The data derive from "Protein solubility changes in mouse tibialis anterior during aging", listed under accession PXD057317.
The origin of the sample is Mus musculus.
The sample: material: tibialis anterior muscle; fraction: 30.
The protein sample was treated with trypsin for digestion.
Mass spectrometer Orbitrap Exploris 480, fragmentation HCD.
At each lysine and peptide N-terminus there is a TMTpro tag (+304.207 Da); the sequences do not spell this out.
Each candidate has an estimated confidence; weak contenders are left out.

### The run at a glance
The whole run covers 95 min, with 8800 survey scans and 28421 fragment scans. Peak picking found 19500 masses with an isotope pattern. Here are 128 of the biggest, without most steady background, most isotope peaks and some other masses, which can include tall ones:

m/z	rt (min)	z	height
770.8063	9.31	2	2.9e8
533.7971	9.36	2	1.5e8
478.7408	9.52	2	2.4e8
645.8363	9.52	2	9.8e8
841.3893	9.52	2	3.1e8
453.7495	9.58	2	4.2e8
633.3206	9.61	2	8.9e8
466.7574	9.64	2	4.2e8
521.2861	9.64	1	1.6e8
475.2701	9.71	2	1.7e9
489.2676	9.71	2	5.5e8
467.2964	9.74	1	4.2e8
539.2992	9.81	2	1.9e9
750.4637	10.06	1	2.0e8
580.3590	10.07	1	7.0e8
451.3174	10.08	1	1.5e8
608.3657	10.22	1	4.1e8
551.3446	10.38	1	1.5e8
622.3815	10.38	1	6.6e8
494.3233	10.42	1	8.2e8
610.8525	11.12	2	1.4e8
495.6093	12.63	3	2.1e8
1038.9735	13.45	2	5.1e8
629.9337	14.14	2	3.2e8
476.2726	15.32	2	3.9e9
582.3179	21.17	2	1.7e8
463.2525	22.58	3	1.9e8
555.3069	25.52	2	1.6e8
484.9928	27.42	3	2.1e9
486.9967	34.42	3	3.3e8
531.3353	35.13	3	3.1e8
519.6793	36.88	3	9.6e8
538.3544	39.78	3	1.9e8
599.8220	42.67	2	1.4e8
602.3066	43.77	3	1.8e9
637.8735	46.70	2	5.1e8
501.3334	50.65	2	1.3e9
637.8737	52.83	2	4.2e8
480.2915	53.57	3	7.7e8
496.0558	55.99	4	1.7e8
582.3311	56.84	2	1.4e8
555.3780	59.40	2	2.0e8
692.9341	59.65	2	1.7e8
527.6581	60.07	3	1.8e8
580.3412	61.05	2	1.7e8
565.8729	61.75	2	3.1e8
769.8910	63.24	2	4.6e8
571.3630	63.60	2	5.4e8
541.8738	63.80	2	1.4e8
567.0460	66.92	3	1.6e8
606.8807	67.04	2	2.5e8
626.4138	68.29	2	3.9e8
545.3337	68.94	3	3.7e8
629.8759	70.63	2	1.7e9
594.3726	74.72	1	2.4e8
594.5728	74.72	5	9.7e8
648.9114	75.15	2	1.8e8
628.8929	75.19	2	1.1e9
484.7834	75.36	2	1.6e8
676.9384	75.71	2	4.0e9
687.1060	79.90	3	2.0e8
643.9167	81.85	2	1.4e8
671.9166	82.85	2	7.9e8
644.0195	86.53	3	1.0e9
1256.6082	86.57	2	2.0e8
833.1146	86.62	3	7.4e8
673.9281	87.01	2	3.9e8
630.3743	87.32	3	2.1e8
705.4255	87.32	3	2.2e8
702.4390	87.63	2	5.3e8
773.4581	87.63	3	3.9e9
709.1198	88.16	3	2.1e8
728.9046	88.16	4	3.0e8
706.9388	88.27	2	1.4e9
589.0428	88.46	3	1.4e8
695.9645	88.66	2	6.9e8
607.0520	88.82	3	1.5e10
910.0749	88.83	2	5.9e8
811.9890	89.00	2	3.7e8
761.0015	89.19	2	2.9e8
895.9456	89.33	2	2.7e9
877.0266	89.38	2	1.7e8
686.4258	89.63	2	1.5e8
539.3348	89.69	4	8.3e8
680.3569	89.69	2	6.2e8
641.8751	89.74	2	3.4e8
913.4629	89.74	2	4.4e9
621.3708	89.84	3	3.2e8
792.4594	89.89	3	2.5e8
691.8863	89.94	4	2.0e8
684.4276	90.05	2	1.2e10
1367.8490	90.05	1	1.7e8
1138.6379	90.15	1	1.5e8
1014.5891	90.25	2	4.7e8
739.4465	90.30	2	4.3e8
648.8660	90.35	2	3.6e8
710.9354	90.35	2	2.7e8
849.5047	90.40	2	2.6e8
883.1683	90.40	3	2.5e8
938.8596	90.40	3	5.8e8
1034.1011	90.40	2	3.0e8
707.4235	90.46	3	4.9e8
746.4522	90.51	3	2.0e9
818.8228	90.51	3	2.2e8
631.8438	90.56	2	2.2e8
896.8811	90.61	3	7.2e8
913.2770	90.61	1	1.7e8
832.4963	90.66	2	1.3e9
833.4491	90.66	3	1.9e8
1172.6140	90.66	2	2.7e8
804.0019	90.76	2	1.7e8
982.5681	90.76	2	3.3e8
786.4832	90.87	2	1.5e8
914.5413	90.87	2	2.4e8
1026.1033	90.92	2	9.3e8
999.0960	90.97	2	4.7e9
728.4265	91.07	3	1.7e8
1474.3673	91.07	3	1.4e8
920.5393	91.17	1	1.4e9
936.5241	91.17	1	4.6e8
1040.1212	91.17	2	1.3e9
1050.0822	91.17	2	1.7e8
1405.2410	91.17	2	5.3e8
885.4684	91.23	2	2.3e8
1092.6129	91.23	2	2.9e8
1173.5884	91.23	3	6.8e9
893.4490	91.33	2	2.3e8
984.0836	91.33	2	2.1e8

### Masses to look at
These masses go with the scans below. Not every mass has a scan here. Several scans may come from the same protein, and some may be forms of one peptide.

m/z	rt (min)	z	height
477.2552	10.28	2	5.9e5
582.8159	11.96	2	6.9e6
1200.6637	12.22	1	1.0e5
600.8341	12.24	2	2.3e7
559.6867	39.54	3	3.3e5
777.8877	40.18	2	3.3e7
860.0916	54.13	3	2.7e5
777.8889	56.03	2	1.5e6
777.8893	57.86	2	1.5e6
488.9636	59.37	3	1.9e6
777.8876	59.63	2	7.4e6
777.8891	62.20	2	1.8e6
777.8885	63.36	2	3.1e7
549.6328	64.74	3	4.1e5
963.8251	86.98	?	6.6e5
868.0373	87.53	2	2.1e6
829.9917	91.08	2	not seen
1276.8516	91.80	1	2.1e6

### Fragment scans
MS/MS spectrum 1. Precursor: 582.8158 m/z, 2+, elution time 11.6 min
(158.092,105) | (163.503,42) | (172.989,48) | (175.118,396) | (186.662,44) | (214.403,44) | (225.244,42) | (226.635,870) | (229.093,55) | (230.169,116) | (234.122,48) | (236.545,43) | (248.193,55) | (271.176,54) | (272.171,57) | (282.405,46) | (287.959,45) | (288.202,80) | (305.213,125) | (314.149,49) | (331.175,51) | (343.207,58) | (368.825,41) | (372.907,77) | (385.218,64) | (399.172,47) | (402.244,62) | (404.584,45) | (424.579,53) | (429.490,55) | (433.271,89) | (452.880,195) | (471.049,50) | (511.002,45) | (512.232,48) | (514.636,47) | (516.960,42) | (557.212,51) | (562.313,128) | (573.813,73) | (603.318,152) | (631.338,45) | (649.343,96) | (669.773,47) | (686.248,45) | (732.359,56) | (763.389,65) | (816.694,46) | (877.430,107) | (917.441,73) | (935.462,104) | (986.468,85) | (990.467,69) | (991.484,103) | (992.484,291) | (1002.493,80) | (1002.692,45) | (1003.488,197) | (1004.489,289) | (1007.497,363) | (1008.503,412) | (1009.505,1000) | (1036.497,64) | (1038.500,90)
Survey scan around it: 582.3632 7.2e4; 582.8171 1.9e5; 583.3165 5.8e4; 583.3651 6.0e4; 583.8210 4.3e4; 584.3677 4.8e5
Putative peptide: QESNNLR
Match confidence: high
Annotation:
175.118 y1
288.202 y2
402.244 y3
603.318 y5
732.359 y6
433.271 b1
562.313 b2
649.343 b3
763.389 b4
877.430 b5
158.092 y1-NH3
271.176 y2-NH3
385.218 y3-NH3
631.338 b3-H2O
573.813 parent-H2O^2+
305.213 whole tag

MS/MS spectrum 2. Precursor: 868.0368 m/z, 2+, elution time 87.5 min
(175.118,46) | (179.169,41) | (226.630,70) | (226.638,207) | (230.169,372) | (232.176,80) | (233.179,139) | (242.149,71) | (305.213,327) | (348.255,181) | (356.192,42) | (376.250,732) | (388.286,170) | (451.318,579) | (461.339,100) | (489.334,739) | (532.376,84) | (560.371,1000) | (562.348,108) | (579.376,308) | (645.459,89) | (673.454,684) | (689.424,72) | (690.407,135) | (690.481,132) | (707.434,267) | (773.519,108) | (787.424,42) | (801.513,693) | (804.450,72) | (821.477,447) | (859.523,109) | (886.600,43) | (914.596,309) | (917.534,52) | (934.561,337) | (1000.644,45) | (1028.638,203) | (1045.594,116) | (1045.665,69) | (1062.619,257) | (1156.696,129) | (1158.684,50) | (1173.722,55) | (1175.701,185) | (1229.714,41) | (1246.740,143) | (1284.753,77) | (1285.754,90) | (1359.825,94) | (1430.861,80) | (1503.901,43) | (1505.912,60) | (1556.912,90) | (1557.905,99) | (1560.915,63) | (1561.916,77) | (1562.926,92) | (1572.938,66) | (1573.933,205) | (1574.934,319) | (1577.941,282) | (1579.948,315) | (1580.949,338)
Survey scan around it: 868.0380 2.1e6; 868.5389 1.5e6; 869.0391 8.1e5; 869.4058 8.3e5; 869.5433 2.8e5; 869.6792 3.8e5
Putative peptide: ALALQLNQQK
Match confidence: high
Annotation:
451.318 y1
579.376 y2
707.434 y3
821.477 y4
934.561 y5
1062.619 y6
1175.701 y7
1246.740 y8
1359.825 y9
376.250 b1
489.334 b2
560.371 b3
673.454 b4
801.513 b5
914.596 b6
1028.638 b7
1156.696 b8
1284.753 b9
562.348 y2-NH3
689.424 y3-H2O
690.407 y3-NH3
804.450 y4-NH3
917.534 y5-NH3
1045.594 y6-NH3
1158.684 y7-NH3
1229.714 y8-NH3
348.255 a1
461.339 a2
532.376 a3
645.459 a4
773.519 a5
886.600 a6
1000.644 a7
859.523 parent-NH3^2+
242.149 int LQ
356.192 int QLN
305.213 whole tag
1285.754 b9 M+1

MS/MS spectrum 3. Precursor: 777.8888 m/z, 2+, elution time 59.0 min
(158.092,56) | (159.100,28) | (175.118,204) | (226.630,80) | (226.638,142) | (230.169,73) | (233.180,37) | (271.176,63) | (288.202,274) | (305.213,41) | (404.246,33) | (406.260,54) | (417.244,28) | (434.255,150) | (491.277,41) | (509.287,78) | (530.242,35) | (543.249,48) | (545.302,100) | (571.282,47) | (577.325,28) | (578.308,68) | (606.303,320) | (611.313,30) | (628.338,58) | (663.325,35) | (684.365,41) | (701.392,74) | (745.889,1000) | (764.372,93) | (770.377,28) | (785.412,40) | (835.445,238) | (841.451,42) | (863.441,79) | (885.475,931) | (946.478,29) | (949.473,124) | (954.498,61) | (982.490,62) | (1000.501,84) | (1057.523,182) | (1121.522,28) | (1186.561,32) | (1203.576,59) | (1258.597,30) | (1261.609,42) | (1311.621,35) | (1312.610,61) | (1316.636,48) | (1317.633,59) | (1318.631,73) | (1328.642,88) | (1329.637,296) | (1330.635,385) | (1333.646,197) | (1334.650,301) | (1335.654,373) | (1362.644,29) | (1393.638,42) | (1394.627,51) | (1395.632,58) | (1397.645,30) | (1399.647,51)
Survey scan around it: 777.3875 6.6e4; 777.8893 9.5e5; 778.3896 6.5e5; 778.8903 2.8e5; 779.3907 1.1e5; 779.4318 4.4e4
Putative peptide: EQQTEM[Oxidation]EAIR
Match confidence: medium
Annotation:
175.118 y1
288.202 y2
1121.522 y9
434.255 b1
158.092 y1-NH3
271.176 y2-NH3
1057.523 y9-CH4SO
1203.576 b8-CH4SO
1362.644 b9-H2O
406.260 a1
745.889 parent-CH4SO^2+
305.213 whole tag

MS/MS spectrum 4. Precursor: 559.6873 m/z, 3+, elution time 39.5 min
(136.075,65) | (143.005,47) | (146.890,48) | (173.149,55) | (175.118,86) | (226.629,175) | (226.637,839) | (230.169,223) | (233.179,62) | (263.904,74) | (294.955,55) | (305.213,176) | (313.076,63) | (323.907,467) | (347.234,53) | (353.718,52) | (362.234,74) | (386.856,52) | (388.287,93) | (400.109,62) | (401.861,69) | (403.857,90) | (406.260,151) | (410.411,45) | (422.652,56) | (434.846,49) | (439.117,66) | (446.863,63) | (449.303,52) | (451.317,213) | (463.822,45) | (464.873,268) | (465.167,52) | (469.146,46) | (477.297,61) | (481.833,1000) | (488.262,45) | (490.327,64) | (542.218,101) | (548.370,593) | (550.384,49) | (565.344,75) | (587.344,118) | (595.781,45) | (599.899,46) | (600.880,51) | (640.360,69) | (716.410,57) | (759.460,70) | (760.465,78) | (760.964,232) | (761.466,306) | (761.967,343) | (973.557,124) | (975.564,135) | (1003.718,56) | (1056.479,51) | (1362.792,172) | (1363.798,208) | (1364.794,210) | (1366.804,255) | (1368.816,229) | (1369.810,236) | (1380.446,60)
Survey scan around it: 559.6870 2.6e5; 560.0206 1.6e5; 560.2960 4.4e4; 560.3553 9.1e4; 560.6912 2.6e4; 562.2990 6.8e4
Putative peptide: TAYGKPK
Match confidence: medium
Annotation:
451.317 y1
548.370 y2
600.880 y5^2+
406.260 b1
477.297 b2
640.360 b3
565.344 b5^2+
449.303 a2
136.075 immonium Y
305.213 whole tag

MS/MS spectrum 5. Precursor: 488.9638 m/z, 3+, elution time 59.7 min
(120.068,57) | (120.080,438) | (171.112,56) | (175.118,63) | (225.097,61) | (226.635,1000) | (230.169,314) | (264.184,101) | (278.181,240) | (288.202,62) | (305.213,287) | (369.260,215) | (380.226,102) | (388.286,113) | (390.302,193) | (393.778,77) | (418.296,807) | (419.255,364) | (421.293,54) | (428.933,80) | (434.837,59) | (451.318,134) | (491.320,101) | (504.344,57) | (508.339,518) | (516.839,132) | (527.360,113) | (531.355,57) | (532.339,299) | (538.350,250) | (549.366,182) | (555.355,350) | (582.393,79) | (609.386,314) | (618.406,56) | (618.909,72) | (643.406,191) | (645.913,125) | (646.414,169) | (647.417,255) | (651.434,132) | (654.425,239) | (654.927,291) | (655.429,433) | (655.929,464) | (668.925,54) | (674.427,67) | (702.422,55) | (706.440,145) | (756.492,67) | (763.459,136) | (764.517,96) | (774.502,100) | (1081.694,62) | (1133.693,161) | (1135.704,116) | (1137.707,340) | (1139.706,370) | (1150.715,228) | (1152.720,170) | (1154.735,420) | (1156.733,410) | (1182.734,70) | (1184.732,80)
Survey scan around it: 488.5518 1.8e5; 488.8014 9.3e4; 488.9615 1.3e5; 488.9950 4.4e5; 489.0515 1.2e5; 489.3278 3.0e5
Putative peptide: IHFGPTGK
Match confidence: high
Annotation:
451.318 y1
508.339 y2
609.386 y3
706.440 y4
763.459 y5
418.296 b1
555.355 b2
278.181 b2^2+
702.422 b3
380.226 b4^2+
390.302 a1
527.360 a2
674.427 a3
120.080 immonium F
305.213 whole tag

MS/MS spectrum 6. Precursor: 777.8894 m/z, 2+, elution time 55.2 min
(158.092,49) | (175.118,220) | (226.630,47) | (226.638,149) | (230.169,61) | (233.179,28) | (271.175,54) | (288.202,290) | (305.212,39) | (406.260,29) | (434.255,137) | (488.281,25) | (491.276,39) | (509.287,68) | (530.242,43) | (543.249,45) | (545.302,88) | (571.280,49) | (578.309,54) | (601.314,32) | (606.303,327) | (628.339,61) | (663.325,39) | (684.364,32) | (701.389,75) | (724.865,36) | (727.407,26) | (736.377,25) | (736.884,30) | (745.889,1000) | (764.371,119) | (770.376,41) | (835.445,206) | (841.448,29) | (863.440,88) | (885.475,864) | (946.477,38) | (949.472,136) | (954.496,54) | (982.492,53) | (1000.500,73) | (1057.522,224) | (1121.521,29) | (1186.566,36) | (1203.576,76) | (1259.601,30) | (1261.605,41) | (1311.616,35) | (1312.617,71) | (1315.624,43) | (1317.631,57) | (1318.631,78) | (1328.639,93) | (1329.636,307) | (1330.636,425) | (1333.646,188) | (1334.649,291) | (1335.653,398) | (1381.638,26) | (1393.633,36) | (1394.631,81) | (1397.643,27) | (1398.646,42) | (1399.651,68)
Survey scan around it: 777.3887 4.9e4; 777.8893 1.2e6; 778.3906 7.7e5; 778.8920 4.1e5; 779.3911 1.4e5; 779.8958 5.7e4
Putative peptide: EQQTEM[Oxidation]EAIR
Match confidence: medium
Annotation:
175.118 y1
288.202 y2
488.281 y4
1121.521 y9
434.255 b1
158.092 y1-NH3
271.175 y2-NH3
1057.522 y9-CH4SO
1203.576 b8-CH4SO
406.260 a1
745.889 parent-CH4SO^2+
305.212 whole tag

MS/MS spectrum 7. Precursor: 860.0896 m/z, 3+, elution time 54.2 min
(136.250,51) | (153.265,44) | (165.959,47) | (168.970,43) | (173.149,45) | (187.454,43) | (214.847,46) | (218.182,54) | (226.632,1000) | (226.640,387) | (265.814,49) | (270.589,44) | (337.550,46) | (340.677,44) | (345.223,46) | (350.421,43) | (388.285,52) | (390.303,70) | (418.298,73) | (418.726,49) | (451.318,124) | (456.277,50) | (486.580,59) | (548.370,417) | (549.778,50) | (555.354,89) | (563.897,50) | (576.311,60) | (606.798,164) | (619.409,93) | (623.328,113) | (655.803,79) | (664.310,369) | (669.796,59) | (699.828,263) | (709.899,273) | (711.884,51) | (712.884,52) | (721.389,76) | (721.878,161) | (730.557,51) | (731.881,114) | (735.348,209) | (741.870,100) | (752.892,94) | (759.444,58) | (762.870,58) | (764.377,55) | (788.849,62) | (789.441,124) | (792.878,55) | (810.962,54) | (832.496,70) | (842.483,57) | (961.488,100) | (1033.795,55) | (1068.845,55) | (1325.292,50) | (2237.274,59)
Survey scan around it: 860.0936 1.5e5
Putative peptide: QNLEGDHNDAAMETEAPK
Match confidence: high
Annotation:
451.318 y1
548.370 y2
619.409 y3
789.441 b4
961.488 b6
549.778 b7^2+
606.798 b8^2+
664.310 b9^2+
699.828 b10^2+
735.348 b11^2+
655.803 b9-NH3^2+

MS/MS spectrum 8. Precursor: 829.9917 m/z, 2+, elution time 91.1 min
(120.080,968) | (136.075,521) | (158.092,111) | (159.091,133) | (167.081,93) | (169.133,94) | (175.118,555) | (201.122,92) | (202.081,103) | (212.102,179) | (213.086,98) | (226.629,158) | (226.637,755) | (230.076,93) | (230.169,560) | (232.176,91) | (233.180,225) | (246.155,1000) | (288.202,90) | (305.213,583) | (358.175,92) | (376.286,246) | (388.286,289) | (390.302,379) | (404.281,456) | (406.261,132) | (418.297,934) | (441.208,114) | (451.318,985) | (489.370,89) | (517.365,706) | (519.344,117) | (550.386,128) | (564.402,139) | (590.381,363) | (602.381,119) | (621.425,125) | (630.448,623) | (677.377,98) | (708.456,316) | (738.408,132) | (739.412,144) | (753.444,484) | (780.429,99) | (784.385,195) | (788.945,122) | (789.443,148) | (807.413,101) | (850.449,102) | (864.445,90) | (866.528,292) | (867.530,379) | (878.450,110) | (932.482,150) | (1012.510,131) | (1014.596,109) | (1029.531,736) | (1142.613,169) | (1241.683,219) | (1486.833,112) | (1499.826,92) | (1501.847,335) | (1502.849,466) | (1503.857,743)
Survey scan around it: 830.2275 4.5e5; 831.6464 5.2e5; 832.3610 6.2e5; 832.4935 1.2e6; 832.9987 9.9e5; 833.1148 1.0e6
Putative peptide: LVLPPYLTPDAR
Match confidence: high
Annotation:
175.118 y1
246.155 y2
932.482 y8
1029.531 y9
1142.613 y10
1241.683 y11
418.297 b1
517.365 b2
630.448 b3
158.092 y1-NH3
441.208 y4-NH3
1012.510 y9-NH3
390.302 a1
489.370 a2
358.175 int PPY
136.075 immonium Y
305.213 whole tag

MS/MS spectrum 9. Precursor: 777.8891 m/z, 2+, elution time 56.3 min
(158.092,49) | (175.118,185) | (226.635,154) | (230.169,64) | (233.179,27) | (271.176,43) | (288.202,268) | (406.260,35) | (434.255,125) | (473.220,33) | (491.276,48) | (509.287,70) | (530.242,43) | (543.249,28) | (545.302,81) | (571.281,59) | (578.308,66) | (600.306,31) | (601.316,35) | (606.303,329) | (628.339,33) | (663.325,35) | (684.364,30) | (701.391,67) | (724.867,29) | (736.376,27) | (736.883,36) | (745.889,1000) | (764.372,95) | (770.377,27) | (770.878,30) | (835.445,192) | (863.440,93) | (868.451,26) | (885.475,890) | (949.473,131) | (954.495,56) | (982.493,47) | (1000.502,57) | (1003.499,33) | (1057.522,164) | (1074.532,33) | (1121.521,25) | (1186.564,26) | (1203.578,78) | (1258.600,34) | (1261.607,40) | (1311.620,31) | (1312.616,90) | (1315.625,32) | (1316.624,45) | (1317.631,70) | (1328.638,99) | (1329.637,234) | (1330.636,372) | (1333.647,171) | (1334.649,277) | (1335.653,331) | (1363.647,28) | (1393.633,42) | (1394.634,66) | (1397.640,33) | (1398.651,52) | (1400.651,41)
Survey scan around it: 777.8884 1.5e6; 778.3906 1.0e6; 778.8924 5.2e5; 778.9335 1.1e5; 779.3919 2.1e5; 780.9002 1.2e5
Putative peptide: EQQTEM[Oxidation]EAIR
Match confidence: low
Annotation:
175.118 y1
288.202 y2
1121.521 y9
434.255 b1
158.092 y1-NH3
271.176 y2-NH3
1057.522 y9-CH4SO
1003.499 b6-CH4SO
1203.578 b8-CH4SO
406.260 a1
745.889 parent-CH4SO^2+

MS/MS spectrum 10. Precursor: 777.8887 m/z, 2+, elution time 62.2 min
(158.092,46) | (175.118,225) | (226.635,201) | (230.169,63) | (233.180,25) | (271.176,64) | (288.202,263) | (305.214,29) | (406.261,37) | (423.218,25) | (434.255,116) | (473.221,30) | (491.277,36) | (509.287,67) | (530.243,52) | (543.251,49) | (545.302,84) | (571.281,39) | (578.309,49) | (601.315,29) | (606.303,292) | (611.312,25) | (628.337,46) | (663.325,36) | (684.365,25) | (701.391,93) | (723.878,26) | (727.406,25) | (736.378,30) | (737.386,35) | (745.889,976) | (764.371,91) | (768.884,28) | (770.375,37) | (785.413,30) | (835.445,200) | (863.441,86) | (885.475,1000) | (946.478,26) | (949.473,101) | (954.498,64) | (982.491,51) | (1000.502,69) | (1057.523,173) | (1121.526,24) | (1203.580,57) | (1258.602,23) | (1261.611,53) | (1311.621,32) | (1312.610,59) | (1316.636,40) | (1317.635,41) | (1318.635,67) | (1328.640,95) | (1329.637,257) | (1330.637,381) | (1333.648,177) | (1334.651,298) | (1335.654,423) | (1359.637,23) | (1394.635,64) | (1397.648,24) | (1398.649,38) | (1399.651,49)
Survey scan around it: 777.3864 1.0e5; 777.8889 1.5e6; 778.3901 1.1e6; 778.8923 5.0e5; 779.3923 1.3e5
Putative peptide: EQQTEM[Oxidation]EAIR
Match confidence: low
Annotation:
175.118 y1
288.202 y2
1121.526 y9
434.255 b1
158.092 y1-NH3
271.176 y2-NH3
1057.523 y9-CH4SO
1203.580 b8-CH4SO
406.261 a1
745.889 parent-CH4SO^2+
768.884 parent-H2O^2+
305.214 whole tag

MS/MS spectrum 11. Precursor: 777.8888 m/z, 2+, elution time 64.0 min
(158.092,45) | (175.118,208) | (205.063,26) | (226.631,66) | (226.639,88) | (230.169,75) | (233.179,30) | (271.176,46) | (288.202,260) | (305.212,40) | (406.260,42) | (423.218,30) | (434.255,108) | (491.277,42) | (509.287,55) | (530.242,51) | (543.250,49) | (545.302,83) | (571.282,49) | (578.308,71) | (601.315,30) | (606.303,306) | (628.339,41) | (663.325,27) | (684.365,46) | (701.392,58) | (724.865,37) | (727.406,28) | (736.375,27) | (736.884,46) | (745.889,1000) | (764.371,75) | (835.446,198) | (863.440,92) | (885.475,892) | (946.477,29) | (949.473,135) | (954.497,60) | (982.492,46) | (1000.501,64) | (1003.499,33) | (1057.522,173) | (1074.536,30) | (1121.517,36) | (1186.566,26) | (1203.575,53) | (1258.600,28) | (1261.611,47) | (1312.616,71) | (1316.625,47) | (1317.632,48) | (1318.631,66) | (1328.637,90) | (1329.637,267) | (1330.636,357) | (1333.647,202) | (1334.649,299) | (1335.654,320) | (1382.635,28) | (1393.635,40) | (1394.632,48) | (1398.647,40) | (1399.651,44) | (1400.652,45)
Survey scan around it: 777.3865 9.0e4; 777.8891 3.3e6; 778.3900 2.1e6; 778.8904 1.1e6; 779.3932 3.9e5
Putative peptide: EQQTEM[Oxidation]EAIR
Match confidence: low
Annotation:
175.118 y1
288.202 y2
1121.517 y9
434.255 b1
158.092 y1-NH3
271.176 y2-NH3
1057.522 y9-CH4SO
1003.499 b6-CH4SO
1203.575 b8-CH4SO
406.260 a1
745.889 parent-CH4SO^2+
305.212 whole tag

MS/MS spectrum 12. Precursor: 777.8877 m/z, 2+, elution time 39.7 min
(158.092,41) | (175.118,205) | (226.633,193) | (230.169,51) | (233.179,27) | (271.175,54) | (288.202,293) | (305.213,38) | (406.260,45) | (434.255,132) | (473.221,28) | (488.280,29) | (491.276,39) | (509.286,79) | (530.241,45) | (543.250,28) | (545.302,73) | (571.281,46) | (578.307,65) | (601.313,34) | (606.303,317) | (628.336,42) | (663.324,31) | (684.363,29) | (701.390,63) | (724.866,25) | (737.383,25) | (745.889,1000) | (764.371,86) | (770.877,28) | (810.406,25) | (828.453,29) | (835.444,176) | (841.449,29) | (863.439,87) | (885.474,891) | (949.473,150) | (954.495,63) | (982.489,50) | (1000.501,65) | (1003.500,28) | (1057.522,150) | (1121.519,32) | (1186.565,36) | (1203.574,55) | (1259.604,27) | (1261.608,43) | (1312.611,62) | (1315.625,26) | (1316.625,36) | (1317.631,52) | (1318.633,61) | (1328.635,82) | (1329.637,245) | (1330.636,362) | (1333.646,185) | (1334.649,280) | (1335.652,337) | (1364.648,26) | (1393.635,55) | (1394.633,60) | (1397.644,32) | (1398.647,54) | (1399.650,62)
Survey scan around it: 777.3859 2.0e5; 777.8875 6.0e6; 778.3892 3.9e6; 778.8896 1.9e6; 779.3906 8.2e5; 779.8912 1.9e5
Putative peptide: EQQTEM[Oxidation]EAIR
Match confidence: medium
Annotation:
175.118 y1
288.202 y2
488.280 y4
1121.519 y9
434.255 b1
158.092 y1-NH3
271.175 y2-NH3
1057.522 y9-CH4SO
1003.500 b6-CH4SO
1203.574 b8-CH4SO
406.260 a1
745.889 parent-CH4SO^2+
305.213 whole tag

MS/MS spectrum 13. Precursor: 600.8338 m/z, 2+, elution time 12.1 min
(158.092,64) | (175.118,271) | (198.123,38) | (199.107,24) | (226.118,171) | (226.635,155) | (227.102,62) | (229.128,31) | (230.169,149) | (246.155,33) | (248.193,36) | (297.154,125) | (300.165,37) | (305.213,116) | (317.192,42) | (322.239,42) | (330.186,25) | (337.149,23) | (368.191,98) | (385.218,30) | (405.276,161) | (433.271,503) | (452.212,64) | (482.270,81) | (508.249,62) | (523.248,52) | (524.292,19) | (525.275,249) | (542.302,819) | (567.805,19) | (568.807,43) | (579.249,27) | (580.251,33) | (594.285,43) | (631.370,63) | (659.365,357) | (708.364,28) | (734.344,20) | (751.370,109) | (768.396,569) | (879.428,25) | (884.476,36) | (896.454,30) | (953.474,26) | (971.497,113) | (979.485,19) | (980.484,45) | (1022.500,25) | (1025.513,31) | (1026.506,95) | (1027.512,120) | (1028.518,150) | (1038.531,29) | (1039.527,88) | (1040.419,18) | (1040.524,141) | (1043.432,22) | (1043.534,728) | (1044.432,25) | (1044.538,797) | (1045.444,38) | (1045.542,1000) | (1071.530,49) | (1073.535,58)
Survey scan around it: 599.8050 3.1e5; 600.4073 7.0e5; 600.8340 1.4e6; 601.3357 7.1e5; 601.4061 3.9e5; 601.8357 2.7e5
Putative peptide: QPEPQAAR
Match confidence: high
Annotation:
175.118 y1
246.155 y2
317.192 y3
542.302 y5
768.396 y7
433.271 b1
659.365 b3
884.476 b5
158.092 y1-NH3
229.128 y2-NH3
300.165 y3-NH3
525.275 y5-NH3
751.370 y7-NH3
405.276 a1
631.370 a3
297.154 int PQA
368.191 int PQAA
452.212 int PEPQ
523.248 int PEPQA
594.285 int PEPQAA
305.213 whole tag

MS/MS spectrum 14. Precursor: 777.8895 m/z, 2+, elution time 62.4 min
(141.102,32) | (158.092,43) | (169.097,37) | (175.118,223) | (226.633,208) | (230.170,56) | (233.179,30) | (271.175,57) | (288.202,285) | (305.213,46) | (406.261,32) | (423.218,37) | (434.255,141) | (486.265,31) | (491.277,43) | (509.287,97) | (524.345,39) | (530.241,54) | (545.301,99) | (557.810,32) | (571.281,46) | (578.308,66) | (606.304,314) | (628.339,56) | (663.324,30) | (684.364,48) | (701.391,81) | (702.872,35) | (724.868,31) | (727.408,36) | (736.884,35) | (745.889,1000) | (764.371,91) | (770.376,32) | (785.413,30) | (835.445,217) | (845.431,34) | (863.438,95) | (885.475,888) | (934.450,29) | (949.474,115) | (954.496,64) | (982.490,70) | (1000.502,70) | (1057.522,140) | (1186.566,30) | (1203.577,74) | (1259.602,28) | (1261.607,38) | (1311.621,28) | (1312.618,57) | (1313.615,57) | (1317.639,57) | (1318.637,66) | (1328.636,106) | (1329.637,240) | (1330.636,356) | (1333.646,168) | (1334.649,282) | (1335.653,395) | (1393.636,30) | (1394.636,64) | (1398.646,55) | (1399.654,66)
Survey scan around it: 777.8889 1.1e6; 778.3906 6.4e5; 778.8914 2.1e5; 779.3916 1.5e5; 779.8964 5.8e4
Putative peptide: EQQTEM[Oxidation]EAIR
Match confidence: low
Annotation:
175.118 y1
288.202 y2
764.371 y6
434.255 b1
158.092 y1-NH3
271.175 y2-NH3
1057.522 y9-CH4SO
1203.577 b8-CH4SO
406.261 a1
745.889 parent-CH4SO^2+
305.213 whole tag

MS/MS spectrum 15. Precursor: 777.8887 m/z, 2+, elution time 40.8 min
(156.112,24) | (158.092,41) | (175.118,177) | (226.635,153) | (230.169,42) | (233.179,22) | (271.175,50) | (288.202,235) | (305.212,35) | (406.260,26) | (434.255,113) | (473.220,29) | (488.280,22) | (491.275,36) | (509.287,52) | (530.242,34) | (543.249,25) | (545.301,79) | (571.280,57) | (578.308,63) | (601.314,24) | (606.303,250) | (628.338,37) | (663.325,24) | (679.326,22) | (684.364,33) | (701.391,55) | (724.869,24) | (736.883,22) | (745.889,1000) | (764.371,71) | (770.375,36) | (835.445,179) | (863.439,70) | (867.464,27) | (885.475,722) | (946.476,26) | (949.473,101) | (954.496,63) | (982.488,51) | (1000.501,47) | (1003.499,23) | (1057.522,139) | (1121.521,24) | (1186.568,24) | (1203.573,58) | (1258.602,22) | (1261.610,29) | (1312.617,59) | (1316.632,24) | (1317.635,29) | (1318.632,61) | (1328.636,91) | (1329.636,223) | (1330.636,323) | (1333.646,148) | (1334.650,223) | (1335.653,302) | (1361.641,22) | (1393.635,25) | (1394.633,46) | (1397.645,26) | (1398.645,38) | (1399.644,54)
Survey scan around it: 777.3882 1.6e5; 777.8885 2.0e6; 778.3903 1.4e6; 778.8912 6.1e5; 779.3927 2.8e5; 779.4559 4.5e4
Putative peptide: EQQTEM[Oxidation]EAIR
Match confidence: medium
Annotation:
175.118 y1
288.202 y2
488.280 y4
1121.521 y9
434.255 b1
158.092 y1-NH3
271.175 y2-NH3
1057.522 y9-CH4SO
1003.499 b6-CH4SO
1203.573 b8-CH4SO
406.260 a1
745.889 parent-CH4SO^2+
305.212 whole tag

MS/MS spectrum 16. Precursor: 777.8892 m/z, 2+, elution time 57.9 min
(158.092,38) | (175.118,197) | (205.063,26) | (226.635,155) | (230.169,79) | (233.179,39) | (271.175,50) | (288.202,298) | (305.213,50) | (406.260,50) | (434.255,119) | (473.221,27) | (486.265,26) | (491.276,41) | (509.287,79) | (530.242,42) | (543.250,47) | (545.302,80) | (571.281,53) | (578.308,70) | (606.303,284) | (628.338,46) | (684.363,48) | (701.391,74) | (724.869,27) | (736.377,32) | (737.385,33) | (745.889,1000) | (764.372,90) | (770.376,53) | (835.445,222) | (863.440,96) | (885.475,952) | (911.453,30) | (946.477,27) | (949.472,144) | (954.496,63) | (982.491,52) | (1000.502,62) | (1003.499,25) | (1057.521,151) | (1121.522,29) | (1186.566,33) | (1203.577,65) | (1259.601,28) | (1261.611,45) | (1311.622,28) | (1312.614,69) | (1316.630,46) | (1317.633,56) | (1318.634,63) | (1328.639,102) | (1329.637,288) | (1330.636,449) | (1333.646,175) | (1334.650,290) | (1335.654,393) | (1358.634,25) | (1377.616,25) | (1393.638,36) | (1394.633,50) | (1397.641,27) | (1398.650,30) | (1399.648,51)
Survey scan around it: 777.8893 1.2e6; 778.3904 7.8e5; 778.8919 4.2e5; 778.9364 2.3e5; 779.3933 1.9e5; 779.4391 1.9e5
Putative peptide: EQQTEM[Oxidation]EAIR
Match confidence: low
Annotation:
175.118 y1
288.202 y2
1121.522 y9
434.255 b1
158.092 y1-NH3
271.175 y2-NH3
1057.521 y9-CH4SO
1003.499 b6-CH4SO
1203.577 b8-CH4SO
406.260 a1
745.889 parent-CH4SO^2+
305.213 whole tag

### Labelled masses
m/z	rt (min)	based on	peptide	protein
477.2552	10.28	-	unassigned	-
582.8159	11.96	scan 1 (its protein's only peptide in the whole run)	QESNNLR	Mylk4 (rests on one peptide)
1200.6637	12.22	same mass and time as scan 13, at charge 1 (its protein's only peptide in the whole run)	QPEPQAAR	Tmem233 (rests on one peptide)
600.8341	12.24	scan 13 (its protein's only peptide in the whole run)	QPEPQAAR	Tmem233 (rests on one peptide)
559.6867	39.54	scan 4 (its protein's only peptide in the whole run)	TAYGKPK (uncertain)	Lemd3, if the peptide is right (rests on one peptide)
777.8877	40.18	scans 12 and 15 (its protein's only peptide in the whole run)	EQQTEM[Oxidation]EAIR (uncertain)	Cep250, if the peptide is right (rests on one peptide)
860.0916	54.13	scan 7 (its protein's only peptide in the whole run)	QNLEGDHNDAAMETEAPK	Hspa4l (rests on one peptide)
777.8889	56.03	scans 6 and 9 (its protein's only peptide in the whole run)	EQQTEM[Oxidation]EAIR (uncertain)	Cep250, if the peptide is right (rests on one peptide)
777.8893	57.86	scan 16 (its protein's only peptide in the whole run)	EQQTEM[Oxidation]EAIR (uncertain)	Cep250, if the peptide is right (rests on one peptide)
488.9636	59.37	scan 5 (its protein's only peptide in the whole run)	IHFGPTGK	Myh7b (rests on one peptide)
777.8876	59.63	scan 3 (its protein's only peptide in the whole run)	EQQTEM[Oxidation]EAIR (uncertain)	Cep250, if the peptide is right (rests on one peptide)
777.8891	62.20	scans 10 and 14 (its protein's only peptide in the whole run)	EQQTEM[Oxidation]EAIR (uncertain)	Cep250, if the peptide is right (rests on one peptide)
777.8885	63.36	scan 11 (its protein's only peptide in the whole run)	EQQTEM[Oxidation]EAIR (uncertain)	Cep250, if the peptide is right (rests on one peptide)
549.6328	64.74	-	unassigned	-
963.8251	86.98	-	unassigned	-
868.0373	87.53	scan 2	ALALQLNQQK	Dst
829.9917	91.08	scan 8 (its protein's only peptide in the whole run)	LVLPPYLTPDAR	Rps6kb2 (rests on one peptide)
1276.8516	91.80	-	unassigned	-